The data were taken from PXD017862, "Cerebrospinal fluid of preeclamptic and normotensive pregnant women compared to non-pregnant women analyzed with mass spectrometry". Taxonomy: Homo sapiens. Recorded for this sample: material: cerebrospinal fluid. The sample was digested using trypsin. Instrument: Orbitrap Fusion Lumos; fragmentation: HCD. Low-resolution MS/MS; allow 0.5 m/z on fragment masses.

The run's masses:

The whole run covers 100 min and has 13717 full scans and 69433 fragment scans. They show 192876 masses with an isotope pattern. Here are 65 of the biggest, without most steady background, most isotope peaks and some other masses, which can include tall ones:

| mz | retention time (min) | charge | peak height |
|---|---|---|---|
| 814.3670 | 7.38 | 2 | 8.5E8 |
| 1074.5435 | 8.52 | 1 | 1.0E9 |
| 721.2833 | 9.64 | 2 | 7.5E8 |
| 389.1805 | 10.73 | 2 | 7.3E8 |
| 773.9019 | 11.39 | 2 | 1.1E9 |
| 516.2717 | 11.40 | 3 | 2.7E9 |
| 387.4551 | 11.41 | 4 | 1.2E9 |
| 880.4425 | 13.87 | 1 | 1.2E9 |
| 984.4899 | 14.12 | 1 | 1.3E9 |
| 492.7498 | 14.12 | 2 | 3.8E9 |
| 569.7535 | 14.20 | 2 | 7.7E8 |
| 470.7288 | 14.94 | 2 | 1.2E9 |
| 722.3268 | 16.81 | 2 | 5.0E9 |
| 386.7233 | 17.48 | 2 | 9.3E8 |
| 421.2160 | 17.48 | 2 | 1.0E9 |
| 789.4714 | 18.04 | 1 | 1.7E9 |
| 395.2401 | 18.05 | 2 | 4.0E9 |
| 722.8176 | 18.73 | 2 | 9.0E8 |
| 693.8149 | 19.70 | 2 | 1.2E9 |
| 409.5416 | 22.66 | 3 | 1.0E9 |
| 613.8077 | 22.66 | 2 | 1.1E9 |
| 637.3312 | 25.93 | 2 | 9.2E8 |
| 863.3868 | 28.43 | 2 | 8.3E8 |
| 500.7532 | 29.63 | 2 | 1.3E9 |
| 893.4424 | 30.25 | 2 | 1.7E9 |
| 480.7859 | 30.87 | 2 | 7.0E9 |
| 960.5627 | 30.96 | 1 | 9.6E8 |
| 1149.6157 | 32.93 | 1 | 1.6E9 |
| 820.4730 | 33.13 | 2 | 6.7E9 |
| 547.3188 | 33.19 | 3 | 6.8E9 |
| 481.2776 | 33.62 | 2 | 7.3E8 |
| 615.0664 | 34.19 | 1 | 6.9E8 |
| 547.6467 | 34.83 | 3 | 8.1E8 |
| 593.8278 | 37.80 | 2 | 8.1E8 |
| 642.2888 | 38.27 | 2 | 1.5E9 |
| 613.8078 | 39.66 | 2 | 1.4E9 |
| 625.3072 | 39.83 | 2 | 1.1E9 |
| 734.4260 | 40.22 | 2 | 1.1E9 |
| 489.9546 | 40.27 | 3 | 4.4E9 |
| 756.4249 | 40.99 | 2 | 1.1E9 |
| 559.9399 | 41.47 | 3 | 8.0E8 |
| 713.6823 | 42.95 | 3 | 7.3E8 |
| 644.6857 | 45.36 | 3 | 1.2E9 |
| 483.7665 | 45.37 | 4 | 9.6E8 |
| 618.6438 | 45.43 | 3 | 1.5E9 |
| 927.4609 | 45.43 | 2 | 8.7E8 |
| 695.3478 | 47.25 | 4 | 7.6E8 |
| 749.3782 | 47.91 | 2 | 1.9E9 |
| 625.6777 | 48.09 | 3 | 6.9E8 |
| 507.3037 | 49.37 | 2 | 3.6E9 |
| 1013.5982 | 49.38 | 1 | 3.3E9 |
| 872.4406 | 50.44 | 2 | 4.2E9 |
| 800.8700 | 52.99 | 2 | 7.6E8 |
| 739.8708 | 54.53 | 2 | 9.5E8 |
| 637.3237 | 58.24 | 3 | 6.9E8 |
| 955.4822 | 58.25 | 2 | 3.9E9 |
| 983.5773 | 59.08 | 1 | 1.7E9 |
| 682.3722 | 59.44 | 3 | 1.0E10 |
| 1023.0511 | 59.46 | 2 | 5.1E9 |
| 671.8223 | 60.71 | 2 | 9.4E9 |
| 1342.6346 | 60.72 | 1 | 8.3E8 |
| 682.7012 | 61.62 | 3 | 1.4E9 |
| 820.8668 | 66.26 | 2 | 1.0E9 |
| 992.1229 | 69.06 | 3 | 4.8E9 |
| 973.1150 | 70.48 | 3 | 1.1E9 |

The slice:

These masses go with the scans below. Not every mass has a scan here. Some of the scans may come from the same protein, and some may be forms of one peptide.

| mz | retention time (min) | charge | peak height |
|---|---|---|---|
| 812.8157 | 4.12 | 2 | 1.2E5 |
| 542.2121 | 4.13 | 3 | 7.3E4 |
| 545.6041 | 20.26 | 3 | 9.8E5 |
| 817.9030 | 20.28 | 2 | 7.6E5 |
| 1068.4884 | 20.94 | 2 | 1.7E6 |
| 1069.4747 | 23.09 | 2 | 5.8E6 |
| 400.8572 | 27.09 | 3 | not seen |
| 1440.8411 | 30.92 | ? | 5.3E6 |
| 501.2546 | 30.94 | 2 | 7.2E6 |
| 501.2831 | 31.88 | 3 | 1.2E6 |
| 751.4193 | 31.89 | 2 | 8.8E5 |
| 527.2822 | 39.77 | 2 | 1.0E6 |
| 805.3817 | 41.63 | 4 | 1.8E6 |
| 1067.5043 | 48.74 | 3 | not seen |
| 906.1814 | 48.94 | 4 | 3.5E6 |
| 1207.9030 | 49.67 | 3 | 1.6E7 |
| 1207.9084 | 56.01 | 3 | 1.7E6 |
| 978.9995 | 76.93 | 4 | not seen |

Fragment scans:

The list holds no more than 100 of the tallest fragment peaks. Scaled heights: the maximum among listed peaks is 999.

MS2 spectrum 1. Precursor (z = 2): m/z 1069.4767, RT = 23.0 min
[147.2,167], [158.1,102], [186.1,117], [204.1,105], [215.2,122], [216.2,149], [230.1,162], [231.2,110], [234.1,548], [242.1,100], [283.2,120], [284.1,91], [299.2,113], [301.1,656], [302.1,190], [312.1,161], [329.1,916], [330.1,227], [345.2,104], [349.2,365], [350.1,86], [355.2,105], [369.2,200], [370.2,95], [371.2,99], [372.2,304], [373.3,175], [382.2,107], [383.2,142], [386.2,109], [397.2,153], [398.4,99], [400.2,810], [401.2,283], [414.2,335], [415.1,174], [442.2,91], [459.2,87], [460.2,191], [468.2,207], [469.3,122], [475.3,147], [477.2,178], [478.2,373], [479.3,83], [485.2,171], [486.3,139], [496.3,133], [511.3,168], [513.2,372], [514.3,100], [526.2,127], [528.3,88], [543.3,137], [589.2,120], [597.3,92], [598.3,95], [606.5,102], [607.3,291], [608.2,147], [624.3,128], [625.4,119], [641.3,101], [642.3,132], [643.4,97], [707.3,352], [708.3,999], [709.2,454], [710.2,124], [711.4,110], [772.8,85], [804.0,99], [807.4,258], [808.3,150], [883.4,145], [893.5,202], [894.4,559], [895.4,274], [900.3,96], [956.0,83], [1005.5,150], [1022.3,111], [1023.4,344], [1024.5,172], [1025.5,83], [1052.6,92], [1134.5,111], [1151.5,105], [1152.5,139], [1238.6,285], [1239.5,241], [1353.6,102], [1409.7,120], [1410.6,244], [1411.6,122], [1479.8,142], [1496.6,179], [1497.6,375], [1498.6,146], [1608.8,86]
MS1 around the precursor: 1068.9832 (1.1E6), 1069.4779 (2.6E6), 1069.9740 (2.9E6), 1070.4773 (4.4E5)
Peaks accounted for:
147.2: y1
215.2: b2
216.2: y2-H2O
234.1: y2
301.1: a3
312.1: b3-NH3
329.1: b3
349.2: y3
350.1: y3 isotope
372.2: a4
382.2: b4-H2O
383.2: b4-NH3
400.2: b4
401.2: b4 isotope
460.2: y4-H2O
478.2: y4
479.3: y4 isotope
485.2: a5
496.3: b5-NH3
513.2: b5
514.3: b5 isotope
607.3: y5
608.2: y5 isotope
624.3: b6-NH3
641.3: b6
708.3: y6
709.2: y6 isotope
807.4: y7
808.3: y7 isotope
883.4: b9-NH3
894.4: y8
895.4: y8 isotope
900.3: b9
1023.4: y9
1024.5: y9 isotope
1134.5: y10-NH3
1151.5: y10
1238.6: y11
1239.5: y11 isotope
1353.6: y12
1410.6: y13
1411.6: y13 isotope
1497.6: y14
1498.6: y14 isotope
What it could be:
* VDNALQSGN[Deamidated]SQESVTEQ[Deamidated]DSK | 0.75
* VDNALQSGNSQ[Deamidated]ESVTEQ[Deamidated]DSK | 0.15
* VDNALQ[Deamidated]SGNSQESVTEQ[Deamidated]DSK | 0.10
The peaks do not settle the modification site.
From: Immunoglobulin kappa light chain (P0DOX7) (or a close relative)

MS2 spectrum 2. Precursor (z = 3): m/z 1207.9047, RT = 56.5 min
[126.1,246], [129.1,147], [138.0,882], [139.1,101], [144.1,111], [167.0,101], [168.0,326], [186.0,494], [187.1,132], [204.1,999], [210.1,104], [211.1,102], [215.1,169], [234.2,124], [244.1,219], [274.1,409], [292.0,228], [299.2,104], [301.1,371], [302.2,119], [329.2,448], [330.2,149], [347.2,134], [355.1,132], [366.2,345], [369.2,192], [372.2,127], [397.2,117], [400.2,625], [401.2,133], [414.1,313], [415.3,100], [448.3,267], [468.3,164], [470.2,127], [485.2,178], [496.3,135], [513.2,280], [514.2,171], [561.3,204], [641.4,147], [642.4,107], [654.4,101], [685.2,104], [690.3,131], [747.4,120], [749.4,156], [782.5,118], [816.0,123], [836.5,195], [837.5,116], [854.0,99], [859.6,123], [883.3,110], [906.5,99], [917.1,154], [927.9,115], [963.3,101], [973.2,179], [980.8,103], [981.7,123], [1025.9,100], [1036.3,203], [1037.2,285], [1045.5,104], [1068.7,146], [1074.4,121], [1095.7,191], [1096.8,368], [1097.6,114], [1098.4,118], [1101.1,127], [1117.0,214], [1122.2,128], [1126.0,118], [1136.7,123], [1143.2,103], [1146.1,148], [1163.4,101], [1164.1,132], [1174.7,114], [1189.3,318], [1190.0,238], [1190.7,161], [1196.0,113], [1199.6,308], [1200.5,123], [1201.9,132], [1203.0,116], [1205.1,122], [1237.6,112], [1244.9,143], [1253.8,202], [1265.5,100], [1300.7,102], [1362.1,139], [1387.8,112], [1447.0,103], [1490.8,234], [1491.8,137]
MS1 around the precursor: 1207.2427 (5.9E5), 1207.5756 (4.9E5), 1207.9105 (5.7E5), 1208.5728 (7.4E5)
Peaks accounted for:
129.1: y1-H2O
215.1: b2
234.2: y2
301.1: a3
329.2: b3
347.2: y3
372.2: a4
400.2: b4
401.2: b4 isotope
448.3: y4
496.3: b5-NH3
513.2: b5
561.3: y5
749.4: y7
816.0: y15 2+
836.5: y8
837.5: y8 isotope
859.6: y16 2+
883.3: b9-NH3
917.1: y17 2+
1045.5: y19 2+
1098.4: b11-NH3 or y31 3+
1189.3: y22 2+
1199.6: y11
1200.5: y11 isotope
1201.9: prec-H2O 3+
1253.8: y23 2+
1300.7: y12
1387.8: y13
1447.0: y27 2+
What it could be:
* VDNALQ[Deamidated]SGNSQESVTEQDSKDSTYSLSSTLTLSK as its M+1 isotope | 0.70
* VDNALQSGNSQESVTEQ[Deamidated]DSKDSTYSLSSTLTLSK as its M+1 isotope | 0.15
From: Immunoglobulin kappa light chain (P0DOX7) (or a close relative)

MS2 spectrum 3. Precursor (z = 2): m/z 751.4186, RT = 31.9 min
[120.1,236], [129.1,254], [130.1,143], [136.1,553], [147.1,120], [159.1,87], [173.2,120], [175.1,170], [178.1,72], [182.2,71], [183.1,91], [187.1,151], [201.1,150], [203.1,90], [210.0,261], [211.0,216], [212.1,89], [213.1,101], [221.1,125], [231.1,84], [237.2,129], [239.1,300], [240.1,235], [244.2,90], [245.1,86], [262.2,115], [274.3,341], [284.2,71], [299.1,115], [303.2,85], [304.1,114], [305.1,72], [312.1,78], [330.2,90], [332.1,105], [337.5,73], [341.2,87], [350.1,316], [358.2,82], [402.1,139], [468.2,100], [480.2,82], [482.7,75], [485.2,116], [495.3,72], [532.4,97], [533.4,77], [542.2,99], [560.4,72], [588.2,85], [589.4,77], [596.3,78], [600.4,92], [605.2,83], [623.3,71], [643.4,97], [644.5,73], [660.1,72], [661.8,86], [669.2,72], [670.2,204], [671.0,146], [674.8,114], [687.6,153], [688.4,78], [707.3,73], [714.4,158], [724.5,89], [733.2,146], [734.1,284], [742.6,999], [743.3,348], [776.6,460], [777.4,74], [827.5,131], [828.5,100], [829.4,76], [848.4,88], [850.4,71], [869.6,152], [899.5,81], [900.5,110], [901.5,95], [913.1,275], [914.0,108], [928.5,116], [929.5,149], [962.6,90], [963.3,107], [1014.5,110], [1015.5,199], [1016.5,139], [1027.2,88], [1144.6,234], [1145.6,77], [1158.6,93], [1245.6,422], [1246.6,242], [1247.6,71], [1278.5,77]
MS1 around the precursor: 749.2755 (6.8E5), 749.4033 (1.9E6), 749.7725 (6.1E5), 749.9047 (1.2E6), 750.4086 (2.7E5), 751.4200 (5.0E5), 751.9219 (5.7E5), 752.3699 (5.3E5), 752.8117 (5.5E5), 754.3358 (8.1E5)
Peaks accounted for:
175.1: y1
239.1: b2-H2O
303.2: y2
330.2: a3
341.2: b3-NH3
358.2: b3
600.4: y5
623.3: y11 2+
687.6: y12 2+
714.4: y6
742.6: prec-H2O 2+
743.3: prec-NH3 2+
827.5: y7
928.5: y8
1015.5: y9
1016.5: y9 isotope
1144.6: y10
1145.6: y10 isotope
1245.6: y11
1246.6: y11 isotope
What it could be:
* QKTESTLNALLQR | 0.99
From: Neuronal pentraxin-2 (NPTX2, P47972)

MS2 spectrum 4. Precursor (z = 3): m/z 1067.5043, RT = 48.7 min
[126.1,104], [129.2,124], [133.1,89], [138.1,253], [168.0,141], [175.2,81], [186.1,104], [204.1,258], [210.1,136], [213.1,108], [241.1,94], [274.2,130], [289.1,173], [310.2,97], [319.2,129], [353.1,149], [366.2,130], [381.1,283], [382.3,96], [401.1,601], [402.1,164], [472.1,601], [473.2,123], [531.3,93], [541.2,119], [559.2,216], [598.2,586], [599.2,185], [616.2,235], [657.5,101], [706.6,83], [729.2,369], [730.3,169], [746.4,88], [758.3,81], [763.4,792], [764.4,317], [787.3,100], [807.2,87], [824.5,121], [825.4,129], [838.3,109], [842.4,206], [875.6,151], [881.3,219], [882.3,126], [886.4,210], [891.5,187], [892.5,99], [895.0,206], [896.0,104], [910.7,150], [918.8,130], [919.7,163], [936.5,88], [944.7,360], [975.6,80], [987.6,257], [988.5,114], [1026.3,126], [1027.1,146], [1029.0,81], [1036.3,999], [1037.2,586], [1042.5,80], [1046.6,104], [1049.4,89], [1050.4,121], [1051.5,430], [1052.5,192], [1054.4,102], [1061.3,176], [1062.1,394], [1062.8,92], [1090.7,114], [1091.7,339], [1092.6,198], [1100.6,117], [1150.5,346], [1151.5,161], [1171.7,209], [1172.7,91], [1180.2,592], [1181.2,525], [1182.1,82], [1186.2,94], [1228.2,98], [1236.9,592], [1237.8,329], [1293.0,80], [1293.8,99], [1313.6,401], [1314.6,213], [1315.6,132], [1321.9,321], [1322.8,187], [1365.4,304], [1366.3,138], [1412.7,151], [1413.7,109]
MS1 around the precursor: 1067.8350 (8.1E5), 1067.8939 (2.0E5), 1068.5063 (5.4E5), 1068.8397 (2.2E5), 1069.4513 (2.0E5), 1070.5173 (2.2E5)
Peaks accounted for: no assignments
What it could be: no reliable match

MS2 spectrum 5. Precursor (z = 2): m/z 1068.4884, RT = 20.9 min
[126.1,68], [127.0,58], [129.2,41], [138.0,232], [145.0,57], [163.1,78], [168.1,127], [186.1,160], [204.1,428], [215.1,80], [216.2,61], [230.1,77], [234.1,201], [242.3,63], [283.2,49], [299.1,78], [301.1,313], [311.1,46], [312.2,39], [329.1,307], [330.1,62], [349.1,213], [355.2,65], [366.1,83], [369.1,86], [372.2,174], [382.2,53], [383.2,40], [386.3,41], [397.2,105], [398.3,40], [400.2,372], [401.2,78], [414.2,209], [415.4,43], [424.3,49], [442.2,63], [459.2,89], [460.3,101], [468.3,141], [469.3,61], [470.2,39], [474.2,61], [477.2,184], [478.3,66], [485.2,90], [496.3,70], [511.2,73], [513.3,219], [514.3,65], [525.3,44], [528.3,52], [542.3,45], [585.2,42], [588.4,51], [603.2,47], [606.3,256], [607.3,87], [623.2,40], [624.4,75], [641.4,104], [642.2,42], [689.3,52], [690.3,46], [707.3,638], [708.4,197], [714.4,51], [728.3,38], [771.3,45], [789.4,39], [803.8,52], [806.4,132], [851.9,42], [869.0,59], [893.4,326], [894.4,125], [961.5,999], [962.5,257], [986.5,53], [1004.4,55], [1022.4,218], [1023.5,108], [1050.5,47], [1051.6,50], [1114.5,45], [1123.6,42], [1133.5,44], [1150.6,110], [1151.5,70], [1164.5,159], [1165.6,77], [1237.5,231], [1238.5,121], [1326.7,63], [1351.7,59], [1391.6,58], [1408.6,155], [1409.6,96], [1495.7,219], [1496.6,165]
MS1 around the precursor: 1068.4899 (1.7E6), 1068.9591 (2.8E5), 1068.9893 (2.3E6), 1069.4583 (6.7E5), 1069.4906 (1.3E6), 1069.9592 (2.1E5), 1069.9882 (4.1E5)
Peaks accounted for:
129.2: y1-H2O
215.1: b2
234.1: y2
301.1: a3
311.1: b3-H2O
329.1: b3
349.1: y3
372.2: a4
382.2: b4-H2O
400.2: b4
401.2: b4 isotope
459.2: y4-H2O
460.3: y4-NH3
477.2: y4
478.3: y4 isotope
485.2: a5
496.3: b5-NH3
513.3: b5
514.3: b5 isotope
606.3: y5
607.3: y5 isotope
623.2: b6-H2O
624.4: b6-NH3
641.4: b6
689.3: y6-H2O
707.3: y6
708.4: y6 isotope
728.3: b7
789.4: y7-NH3
806.4: y7
869.0: y16 2+
893.4: y8
894.4: y8 isotope
961.5: y18 2+
986.5: b10
1004.4: y9-H2O
1022.4: y9
1023.5: y9 isotope
1114.5: b11
1133.5: y10-NH3
1150.6: y10
1151.5: y10 isotope
1237.5: y11
1238.5: y11 isotope
1351.7: y12
1391.6: y13-NH3
1408.6: y13
1409.6: y13 isotope
1495.7: y14
1496.6: y14 isotope
What it could be:
* VDNALQSGNSQESVTEQDSK | 0.99
From: Immunoglobulin kappa light chain (P0DOX7) (or a close relative)

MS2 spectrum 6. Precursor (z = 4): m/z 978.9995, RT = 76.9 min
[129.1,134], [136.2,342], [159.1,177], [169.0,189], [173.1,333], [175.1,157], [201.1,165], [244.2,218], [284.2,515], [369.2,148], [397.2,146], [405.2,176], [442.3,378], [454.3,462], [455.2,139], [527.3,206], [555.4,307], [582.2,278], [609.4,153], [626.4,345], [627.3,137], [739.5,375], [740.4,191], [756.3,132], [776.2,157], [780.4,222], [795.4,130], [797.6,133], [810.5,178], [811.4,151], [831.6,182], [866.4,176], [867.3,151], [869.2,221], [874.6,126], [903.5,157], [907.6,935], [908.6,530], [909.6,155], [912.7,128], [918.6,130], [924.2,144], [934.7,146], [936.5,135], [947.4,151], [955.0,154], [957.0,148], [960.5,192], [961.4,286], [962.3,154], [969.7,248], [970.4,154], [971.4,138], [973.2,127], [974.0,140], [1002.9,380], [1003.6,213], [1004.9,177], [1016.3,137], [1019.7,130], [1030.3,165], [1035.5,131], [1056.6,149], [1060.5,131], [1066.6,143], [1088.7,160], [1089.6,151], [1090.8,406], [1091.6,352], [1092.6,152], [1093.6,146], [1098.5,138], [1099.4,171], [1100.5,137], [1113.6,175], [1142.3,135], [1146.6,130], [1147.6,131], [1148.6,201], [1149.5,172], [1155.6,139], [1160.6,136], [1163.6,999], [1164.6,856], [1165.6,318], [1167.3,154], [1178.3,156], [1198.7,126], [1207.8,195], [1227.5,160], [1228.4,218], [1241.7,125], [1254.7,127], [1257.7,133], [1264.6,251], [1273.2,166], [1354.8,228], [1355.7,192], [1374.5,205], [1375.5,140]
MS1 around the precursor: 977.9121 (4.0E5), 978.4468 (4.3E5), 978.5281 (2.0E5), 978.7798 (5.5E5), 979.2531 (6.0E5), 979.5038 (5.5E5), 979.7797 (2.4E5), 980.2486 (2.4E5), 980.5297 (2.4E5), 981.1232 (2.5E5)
Peaks accounted for:
136.2: immonium Y
173.1: a2
175.1: y1
201.1: b2
442.3: y4
454.3: y9 2+
555.4: y5
609.4: y6-NH3
626.4: y6
627.3: y6 isotope
739.5: y7
740.4: y7 isotope
810.5: y8
907.6: y9
908.6: y9 isotope
969.7: y18 2+
1002.9: b28 3+
1113.6: b21 2+
1198.7: b23-H2O 2+
1207.8: b23 2+
1273.2: b24 2+
1354.8: b25 2+
What it could be:
* TVGSEVQDSHSTSYPSLLSHLTSMYLNAPALALPVAR | 0.99
From: Alpha-mannosidase 2x (MAN2A2, P49641)

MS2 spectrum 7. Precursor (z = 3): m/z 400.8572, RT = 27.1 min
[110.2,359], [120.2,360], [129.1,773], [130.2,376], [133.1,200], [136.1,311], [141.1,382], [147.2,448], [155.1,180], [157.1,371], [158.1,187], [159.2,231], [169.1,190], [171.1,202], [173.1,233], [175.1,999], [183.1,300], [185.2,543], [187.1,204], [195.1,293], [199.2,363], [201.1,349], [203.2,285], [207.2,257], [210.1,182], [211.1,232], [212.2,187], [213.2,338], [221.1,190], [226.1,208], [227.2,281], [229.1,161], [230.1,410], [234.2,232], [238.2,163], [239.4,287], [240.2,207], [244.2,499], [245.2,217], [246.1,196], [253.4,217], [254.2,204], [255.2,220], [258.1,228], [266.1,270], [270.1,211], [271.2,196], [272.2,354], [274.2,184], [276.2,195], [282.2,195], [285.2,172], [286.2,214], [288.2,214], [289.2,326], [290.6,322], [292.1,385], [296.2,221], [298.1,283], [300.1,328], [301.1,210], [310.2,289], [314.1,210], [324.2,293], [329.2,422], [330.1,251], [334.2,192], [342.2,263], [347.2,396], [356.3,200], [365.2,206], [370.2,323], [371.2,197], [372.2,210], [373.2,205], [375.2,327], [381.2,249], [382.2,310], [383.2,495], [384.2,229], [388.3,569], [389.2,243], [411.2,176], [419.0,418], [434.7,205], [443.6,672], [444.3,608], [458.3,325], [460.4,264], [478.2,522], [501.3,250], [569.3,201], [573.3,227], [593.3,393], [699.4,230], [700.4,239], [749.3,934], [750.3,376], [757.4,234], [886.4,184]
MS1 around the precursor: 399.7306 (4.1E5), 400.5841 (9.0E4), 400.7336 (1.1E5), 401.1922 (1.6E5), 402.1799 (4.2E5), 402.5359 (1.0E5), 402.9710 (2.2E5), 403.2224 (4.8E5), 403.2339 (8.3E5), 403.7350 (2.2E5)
Peaks accounted for:
110.2: immonium H
129.1: b2
157.1: y1-H2O
159.2: immonium W
175.1: y1
255.2: b5 2+
270.1: y2-H2O
288.2: y2
375.2: y3
443.6: y8 2+
478.2: y4
593.3: y5
749.3: y7
750.3: y7 isotope
886.4: y8
What it could be:
* AGWHGVDCSIR | 0.99
From: Multiple epidermal growth factor-like domains protein 10 (MEGF10, Q96KG7)

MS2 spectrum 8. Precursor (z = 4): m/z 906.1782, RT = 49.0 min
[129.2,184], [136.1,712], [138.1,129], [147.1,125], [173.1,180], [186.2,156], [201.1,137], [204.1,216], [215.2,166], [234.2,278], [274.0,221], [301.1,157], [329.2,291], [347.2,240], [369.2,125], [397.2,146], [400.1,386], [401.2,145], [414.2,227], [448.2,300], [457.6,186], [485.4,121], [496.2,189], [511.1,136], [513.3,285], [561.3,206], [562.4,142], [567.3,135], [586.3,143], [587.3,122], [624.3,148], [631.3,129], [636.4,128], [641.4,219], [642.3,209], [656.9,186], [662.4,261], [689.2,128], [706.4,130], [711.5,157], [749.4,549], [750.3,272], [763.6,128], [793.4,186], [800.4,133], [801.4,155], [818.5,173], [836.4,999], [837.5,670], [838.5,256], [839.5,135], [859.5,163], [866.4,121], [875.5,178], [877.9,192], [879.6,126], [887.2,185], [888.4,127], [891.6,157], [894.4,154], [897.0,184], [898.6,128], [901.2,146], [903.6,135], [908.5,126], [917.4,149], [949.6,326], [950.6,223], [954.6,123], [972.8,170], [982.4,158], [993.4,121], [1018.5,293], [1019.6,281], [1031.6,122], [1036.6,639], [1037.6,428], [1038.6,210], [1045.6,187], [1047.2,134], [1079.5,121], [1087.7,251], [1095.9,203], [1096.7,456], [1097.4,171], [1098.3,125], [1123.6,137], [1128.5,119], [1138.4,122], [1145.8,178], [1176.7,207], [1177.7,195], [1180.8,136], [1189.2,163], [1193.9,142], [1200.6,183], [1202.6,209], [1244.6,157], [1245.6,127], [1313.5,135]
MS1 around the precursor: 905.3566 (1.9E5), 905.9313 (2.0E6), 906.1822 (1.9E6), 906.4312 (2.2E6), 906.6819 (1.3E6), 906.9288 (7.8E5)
Peaks accounted for:
136.1: immonium Y
147.1: y1
215.2: b2
234.2: y2
301.1: a3
329.2: b3 or y3-H2O
347.2: y3
400.1: b4
401.2: b4 isotope
448.2: y4
496.2: b5-NH3
513.3: b5
561.3: y5
662.4: y6
749.4: y7
750.3: y7 isotope
836.4: y8
837.5: y8 isotope
949.6: y9
950.6: y9 isotope
1036.6: y10
1037.6: y10 isotope
1096.7: y20 2+
1313.5: b13-NH3
What it could be:
* VDNALQSGNSQESVTEQ[Deamidated]DSKDSTYSLSSTLTLSK as its M+1 isotope | 0.20
* VDN[Deamidated]ALQSGNSQESVTEQDSKDSTYSLSSTLTLSK as its M+1 isotope | 0.15
* VDNALQ[Deamidated]SGN[Deamidated]SQESVTEQDSKDSTYSLSSTLTLSK | 0.15
* VDNALQ[Deamidated]SGNSQESVTEQ[Deamidated]DSKDSTYSLSSTLTLSK | 0.10
From: Immunoglobulin kappa light chain (P0DOX7) (or a close relative), if the peptide is right

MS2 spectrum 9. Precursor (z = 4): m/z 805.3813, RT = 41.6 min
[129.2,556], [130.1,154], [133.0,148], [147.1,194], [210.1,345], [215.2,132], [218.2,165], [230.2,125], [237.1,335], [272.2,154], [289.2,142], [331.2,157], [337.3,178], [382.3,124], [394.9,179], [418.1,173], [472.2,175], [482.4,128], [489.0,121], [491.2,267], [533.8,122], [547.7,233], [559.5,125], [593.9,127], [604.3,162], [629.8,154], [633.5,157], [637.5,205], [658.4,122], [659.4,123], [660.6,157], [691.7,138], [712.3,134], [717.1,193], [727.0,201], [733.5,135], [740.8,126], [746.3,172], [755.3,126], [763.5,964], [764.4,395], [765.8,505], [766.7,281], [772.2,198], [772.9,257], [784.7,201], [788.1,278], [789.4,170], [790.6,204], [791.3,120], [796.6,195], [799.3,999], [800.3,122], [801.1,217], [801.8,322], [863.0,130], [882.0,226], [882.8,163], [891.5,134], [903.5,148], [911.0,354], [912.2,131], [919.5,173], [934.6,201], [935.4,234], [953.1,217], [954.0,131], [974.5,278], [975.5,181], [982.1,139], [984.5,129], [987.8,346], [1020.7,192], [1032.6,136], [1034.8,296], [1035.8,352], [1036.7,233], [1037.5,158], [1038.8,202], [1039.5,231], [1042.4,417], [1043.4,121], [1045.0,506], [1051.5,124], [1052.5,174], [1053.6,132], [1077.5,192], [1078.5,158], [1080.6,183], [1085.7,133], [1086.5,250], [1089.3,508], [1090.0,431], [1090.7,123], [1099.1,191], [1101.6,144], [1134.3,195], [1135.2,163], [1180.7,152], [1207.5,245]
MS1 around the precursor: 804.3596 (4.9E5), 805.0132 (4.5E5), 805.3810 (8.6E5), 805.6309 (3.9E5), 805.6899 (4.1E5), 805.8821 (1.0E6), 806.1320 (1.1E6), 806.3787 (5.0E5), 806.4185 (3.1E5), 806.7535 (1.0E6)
Peaks accounted for:
133.0: a1
230.2: a2
418.1: b3 or y4
746.3: b7
763.5: y7
764.4: y7 isotope
801.1: prec-H2O 4+
891.5: y8
911.0: y24 3+
987.8: y17 2+ or y26 3+
1035.8: y18 2+
1051.5: y9
1180.7: y20 2+
What it could be:
* C[Carbamidomethyl]PC[Carbamidomethyl]ASGLLC[Carbamidomethyl]Q[Deamidated]PHSHSLVYVC[Carbamidomethyl]KPTFVGSR | 0.35
* C[Carbamidomethyl]PC[Carbamidomethyl]ASGLLC[Carbamidomethyl]QPHSHSLVYVC[Carbamidomethyl]KPTFVGSR as its M+1 isotope | 0.20
A deamidated peptide is hard to tell from a heavier isotope of the unmodified one.
From: Dickkopf-related protein 3 (DKK3, Q9UBP4), if the peptide is right

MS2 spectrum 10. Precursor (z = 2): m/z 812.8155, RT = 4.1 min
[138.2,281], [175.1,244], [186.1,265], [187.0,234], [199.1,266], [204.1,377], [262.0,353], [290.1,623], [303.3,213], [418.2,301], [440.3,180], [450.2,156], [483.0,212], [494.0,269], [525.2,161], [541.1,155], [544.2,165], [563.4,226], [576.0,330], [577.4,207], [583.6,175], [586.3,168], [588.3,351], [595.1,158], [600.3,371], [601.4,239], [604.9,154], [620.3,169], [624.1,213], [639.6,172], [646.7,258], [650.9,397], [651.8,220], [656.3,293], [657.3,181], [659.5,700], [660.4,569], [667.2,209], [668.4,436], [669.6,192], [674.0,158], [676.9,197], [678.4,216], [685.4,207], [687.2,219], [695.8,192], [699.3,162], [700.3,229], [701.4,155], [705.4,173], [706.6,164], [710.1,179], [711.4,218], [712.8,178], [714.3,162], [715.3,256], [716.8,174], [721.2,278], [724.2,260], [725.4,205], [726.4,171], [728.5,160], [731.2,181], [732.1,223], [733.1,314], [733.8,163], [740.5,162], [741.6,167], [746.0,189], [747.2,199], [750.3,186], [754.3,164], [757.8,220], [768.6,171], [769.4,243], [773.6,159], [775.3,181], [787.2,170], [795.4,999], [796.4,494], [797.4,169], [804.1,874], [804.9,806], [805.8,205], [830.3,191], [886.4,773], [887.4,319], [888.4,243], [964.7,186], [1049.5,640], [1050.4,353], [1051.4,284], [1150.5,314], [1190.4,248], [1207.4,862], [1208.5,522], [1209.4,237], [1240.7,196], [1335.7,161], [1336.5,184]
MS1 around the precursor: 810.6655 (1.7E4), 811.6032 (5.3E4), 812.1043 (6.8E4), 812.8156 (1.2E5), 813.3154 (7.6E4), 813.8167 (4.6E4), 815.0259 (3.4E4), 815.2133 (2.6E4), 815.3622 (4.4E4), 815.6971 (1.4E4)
Peaks accounted for:
175.1: y1
262.0: a2
290.1: b2
303.3: y2
418.2: b3
440.3: y3
576.0: y9 2+ or b5
600.3: y4
668.4: y11 2+
715.3: y5
721.2: b6-H2O
733.1: y12 2+
804.1: prec-H2O 2+
886.4: y7
887.4: y7 isotope
1049.5: y8
1050.4: y8 isotope
1150.5: y9
1190.4: y10-NH3
1207.4: y10
1208.5: y10 isotope
What it could be:
* C[Carbamidomethyl]EQGTYGNDC[Carbamidomethyl]HQR | 0.99
From: Multiple epidermal growth factor-like domains protein 10 (MEGF10, Q96KG7)

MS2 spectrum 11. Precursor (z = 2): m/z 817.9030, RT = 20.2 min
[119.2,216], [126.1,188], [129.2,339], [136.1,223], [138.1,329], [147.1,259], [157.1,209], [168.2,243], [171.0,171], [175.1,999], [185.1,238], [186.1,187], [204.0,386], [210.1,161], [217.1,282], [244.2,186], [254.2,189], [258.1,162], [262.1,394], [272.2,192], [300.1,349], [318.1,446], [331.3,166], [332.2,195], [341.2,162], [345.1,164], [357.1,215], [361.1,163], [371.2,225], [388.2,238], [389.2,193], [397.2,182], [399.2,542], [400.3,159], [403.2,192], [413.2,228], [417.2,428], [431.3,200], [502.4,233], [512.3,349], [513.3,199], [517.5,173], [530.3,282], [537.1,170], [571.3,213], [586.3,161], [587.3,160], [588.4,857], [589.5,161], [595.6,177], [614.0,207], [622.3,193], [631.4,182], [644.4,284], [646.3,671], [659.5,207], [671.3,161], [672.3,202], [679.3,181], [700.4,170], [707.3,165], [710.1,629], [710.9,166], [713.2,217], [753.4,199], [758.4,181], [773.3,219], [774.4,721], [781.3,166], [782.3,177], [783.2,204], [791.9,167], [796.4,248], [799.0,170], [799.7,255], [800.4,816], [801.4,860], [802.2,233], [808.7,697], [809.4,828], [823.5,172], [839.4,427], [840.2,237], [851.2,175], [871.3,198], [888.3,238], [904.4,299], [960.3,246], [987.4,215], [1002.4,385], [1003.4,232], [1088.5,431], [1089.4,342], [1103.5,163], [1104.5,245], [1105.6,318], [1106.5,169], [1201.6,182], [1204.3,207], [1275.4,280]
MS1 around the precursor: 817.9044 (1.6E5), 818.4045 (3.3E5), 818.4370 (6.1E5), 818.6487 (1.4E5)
Peaks accounted for:
157.1: y1-H2O
175.1: y1
217.1: b2
300.1: b3-H2O
318.1: b3
331.3: y2
388.2: y3
399.2: b4-H2O
400.3: b4-H2O isotope
417.2: b4
512.3: b5-H2O
530.3: b5
631.4: b6
646.3: y5
659.5: y12 2+
700.4: b7-H2O
710.1: y13 2+
774.4: y14 2+
808.7: prec-H2O 2+
987.4: y9-NH3
1105.6: y10
1106.5: y10 isotope
What it could be:
* SETVITSVGDEEGRR | 0.99
From: Dickkopf-related protein 3 (DKK3, Q9UBP4)

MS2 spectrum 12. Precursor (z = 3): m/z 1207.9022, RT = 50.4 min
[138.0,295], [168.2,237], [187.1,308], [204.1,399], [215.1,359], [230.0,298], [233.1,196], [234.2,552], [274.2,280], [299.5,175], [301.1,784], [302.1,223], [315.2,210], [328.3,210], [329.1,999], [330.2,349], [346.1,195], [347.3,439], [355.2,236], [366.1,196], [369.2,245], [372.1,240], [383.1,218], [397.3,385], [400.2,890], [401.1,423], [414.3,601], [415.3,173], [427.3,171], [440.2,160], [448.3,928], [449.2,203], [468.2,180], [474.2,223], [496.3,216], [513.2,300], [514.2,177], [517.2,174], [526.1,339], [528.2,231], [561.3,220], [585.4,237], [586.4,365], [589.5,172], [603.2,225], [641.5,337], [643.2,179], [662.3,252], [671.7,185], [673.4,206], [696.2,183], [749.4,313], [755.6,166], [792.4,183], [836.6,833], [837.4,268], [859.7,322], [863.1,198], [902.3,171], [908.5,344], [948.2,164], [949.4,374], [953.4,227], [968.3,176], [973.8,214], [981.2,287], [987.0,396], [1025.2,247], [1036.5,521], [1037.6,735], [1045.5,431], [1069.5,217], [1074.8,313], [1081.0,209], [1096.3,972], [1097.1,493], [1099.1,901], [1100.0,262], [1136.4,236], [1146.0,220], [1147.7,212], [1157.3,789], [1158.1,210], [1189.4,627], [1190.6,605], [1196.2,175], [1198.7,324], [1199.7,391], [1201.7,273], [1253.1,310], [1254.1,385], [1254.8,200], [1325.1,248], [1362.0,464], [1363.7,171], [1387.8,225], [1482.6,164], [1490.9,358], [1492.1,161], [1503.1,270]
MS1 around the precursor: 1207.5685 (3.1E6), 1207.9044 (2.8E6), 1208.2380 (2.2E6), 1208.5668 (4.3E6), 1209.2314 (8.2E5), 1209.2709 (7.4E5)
Peaks accounted for:
187.1: a2
215.1: b2
234.2: y2
301.1: a3
329.1: b3
347.3: y3
400.2: b4
448.3: y4
449.2: y4 isotope
496.3: b5-NH3
513.2: b5
561.3: y5
641.5: b6
662.3: y6
749.4: y7
836.6: y8
859.7: y16 2+
949.4: y9
987.0: b19-H2O 2+
1036.5: y10
1074.8: y30 3+
1136.4: y32 3+
1146.0: y21 2+
1189.4: y22 2+
1199.7: y11
1201.7: prec-H2O 3+
1254.1: y23 2+
1362.0: y25 2+
1387.8: y13
1490.9: y28 2+
What it could be:
* VDNALQSGNSQESVTEQ[Deamidated]DSKDSTYSLSSTLTLSK as its M+1 isotope | 0.75
* VDNALQSGNSQ[Deamidated]ESVTEQ[Deamidated]DSKDSTYSLSSTLTLSK | 0.10
From: Immunoglobulin kappa light chain (P0DOX7) (or a close relative)

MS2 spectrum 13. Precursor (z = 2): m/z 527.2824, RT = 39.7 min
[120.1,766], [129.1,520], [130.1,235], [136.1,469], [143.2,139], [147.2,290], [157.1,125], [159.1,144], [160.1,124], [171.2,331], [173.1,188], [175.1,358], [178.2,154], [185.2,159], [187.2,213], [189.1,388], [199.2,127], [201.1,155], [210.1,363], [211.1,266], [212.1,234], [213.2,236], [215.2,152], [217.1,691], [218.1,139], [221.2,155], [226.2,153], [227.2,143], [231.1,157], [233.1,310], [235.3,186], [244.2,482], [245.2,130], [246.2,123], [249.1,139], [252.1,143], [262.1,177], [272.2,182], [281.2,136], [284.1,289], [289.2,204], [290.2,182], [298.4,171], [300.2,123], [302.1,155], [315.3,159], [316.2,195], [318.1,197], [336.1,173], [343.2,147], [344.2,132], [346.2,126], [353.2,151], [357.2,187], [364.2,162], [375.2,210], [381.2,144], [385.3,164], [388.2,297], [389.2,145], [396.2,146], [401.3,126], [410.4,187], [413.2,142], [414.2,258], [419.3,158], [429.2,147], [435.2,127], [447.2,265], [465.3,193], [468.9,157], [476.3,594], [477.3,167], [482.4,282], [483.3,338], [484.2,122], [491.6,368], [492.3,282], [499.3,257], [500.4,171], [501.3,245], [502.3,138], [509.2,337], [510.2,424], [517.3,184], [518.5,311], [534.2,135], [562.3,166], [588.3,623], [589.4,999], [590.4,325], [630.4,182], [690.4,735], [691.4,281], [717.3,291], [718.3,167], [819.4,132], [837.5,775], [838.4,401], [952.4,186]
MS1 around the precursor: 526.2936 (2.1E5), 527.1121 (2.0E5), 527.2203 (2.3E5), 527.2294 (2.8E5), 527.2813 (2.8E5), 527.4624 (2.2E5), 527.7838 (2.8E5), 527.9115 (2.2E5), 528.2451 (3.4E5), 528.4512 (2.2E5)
Peaks accounted for:
129.1: y1-H2O
136.1: immonium Y
147.2: y1
235.3: b2
336.1: a3
346.2: b3-H2O
364.2: b3
491.6: y4
518.5: prec-H2O 2+
562.3: y5
690.4: y6
691.4: y6 isotope
819.4: y7
What it could be:
* AYEKAEKSK | 0.99
From: Kinesin-like protein KIF21A (KIF21A, Q7Z4S6)

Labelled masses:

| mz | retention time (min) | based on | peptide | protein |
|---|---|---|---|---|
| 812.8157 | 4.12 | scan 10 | C[Carbamidomethyl]EQGTYGNDC[Carbamidomethyl]HQR | MEGF10 |
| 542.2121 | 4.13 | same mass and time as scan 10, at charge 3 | C[Carbamidomethyl]EQGTYGNDC[Carbamidomethyl]HQR | MEGF10 |
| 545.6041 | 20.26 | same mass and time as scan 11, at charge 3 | SETVITSVGDEEGRR | DKK3 |
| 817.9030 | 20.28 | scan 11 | SETVITSVGDEEGRR | DKK3 |
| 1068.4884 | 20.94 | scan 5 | VDNALQSGNSQESVTEQDSK | Immunoglobulin kappa light chain (P0DOX7) (or a close relative) |
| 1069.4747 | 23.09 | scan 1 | VDNALQSGN[Deamidated]SQESVTEQ[Deamidated]DSK (site uncertain) | Immunoglobulin kappa light chain (P0DOX7) (or a close relative) |
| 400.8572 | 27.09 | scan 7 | AGWHGVDCSIR | MEGF10 |
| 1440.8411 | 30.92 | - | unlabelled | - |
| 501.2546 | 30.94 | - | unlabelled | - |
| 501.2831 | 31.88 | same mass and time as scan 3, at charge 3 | QKTESTLNALLQR | NPTX2 |
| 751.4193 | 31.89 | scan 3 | QKTESTLNALLQR | NPTX2 |
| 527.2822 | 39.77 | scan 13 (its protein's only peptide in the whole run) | AYEKAEKSK | KIF21A (rests on one peptide) |
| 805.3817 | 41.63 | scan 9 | C[Carbamidomethyl]PC[Carbamidomethyl]ASGLLC[Carbamidomethyl]Q[Deamidated]PHSHSLVYVC[Carbamidomethyl]KPTFVGSR (only a guess) | DKK3, if the peptide is right |
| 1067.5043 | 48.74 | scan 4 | unlabelled | - |
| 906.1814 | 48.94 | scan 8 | VDNALQSGNSQESVTEQ[Deamidated]DSKDSTYSLSSTLTLSK as its M+1 isotope (only a guess) | Immunoglobulin kappa light chain (P0DOX7) (or a close relative), if the peptide is right |
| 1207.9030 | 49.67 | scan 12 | VDNALQSGNSQESVTEQ[Deamidated]DSKDSTYSLSSTLTLSK as its M+1 isotope (modification uncertain) | Immunoglobulin kappa light chain (P0DOX7) (or a close relative) |
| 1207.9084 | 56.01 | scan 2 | VDNALQ[Deamidated]SGNSQESVTEQDSKDSTYSLSSTLTLSK as its M+1 isotope (uncertain) | Immunoglobulin kappa light chain (P0DOX7) (or a close relative) |
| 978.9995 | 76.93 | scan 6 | TVGSEVQDSHSTSYPSLLSHLTSMYLNAPALALPVAR | MAN2A2 |

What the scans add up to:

- Scans 1, 2, 5 and 12: 2 peptides of Immunoglobulin kappa light chain (P0DOX7). These scans cover residues 150-183 of its 214 residues. Each could also come from a close relative. Scan 8 may belong here too.
- Scans 7 and 10: 2 peptides of Multiple epidermal growth factor-like domains protein 10 (MEGF10, Q96KG7). These scans cover residues 182-194 and 475-485 of its 1140 residues.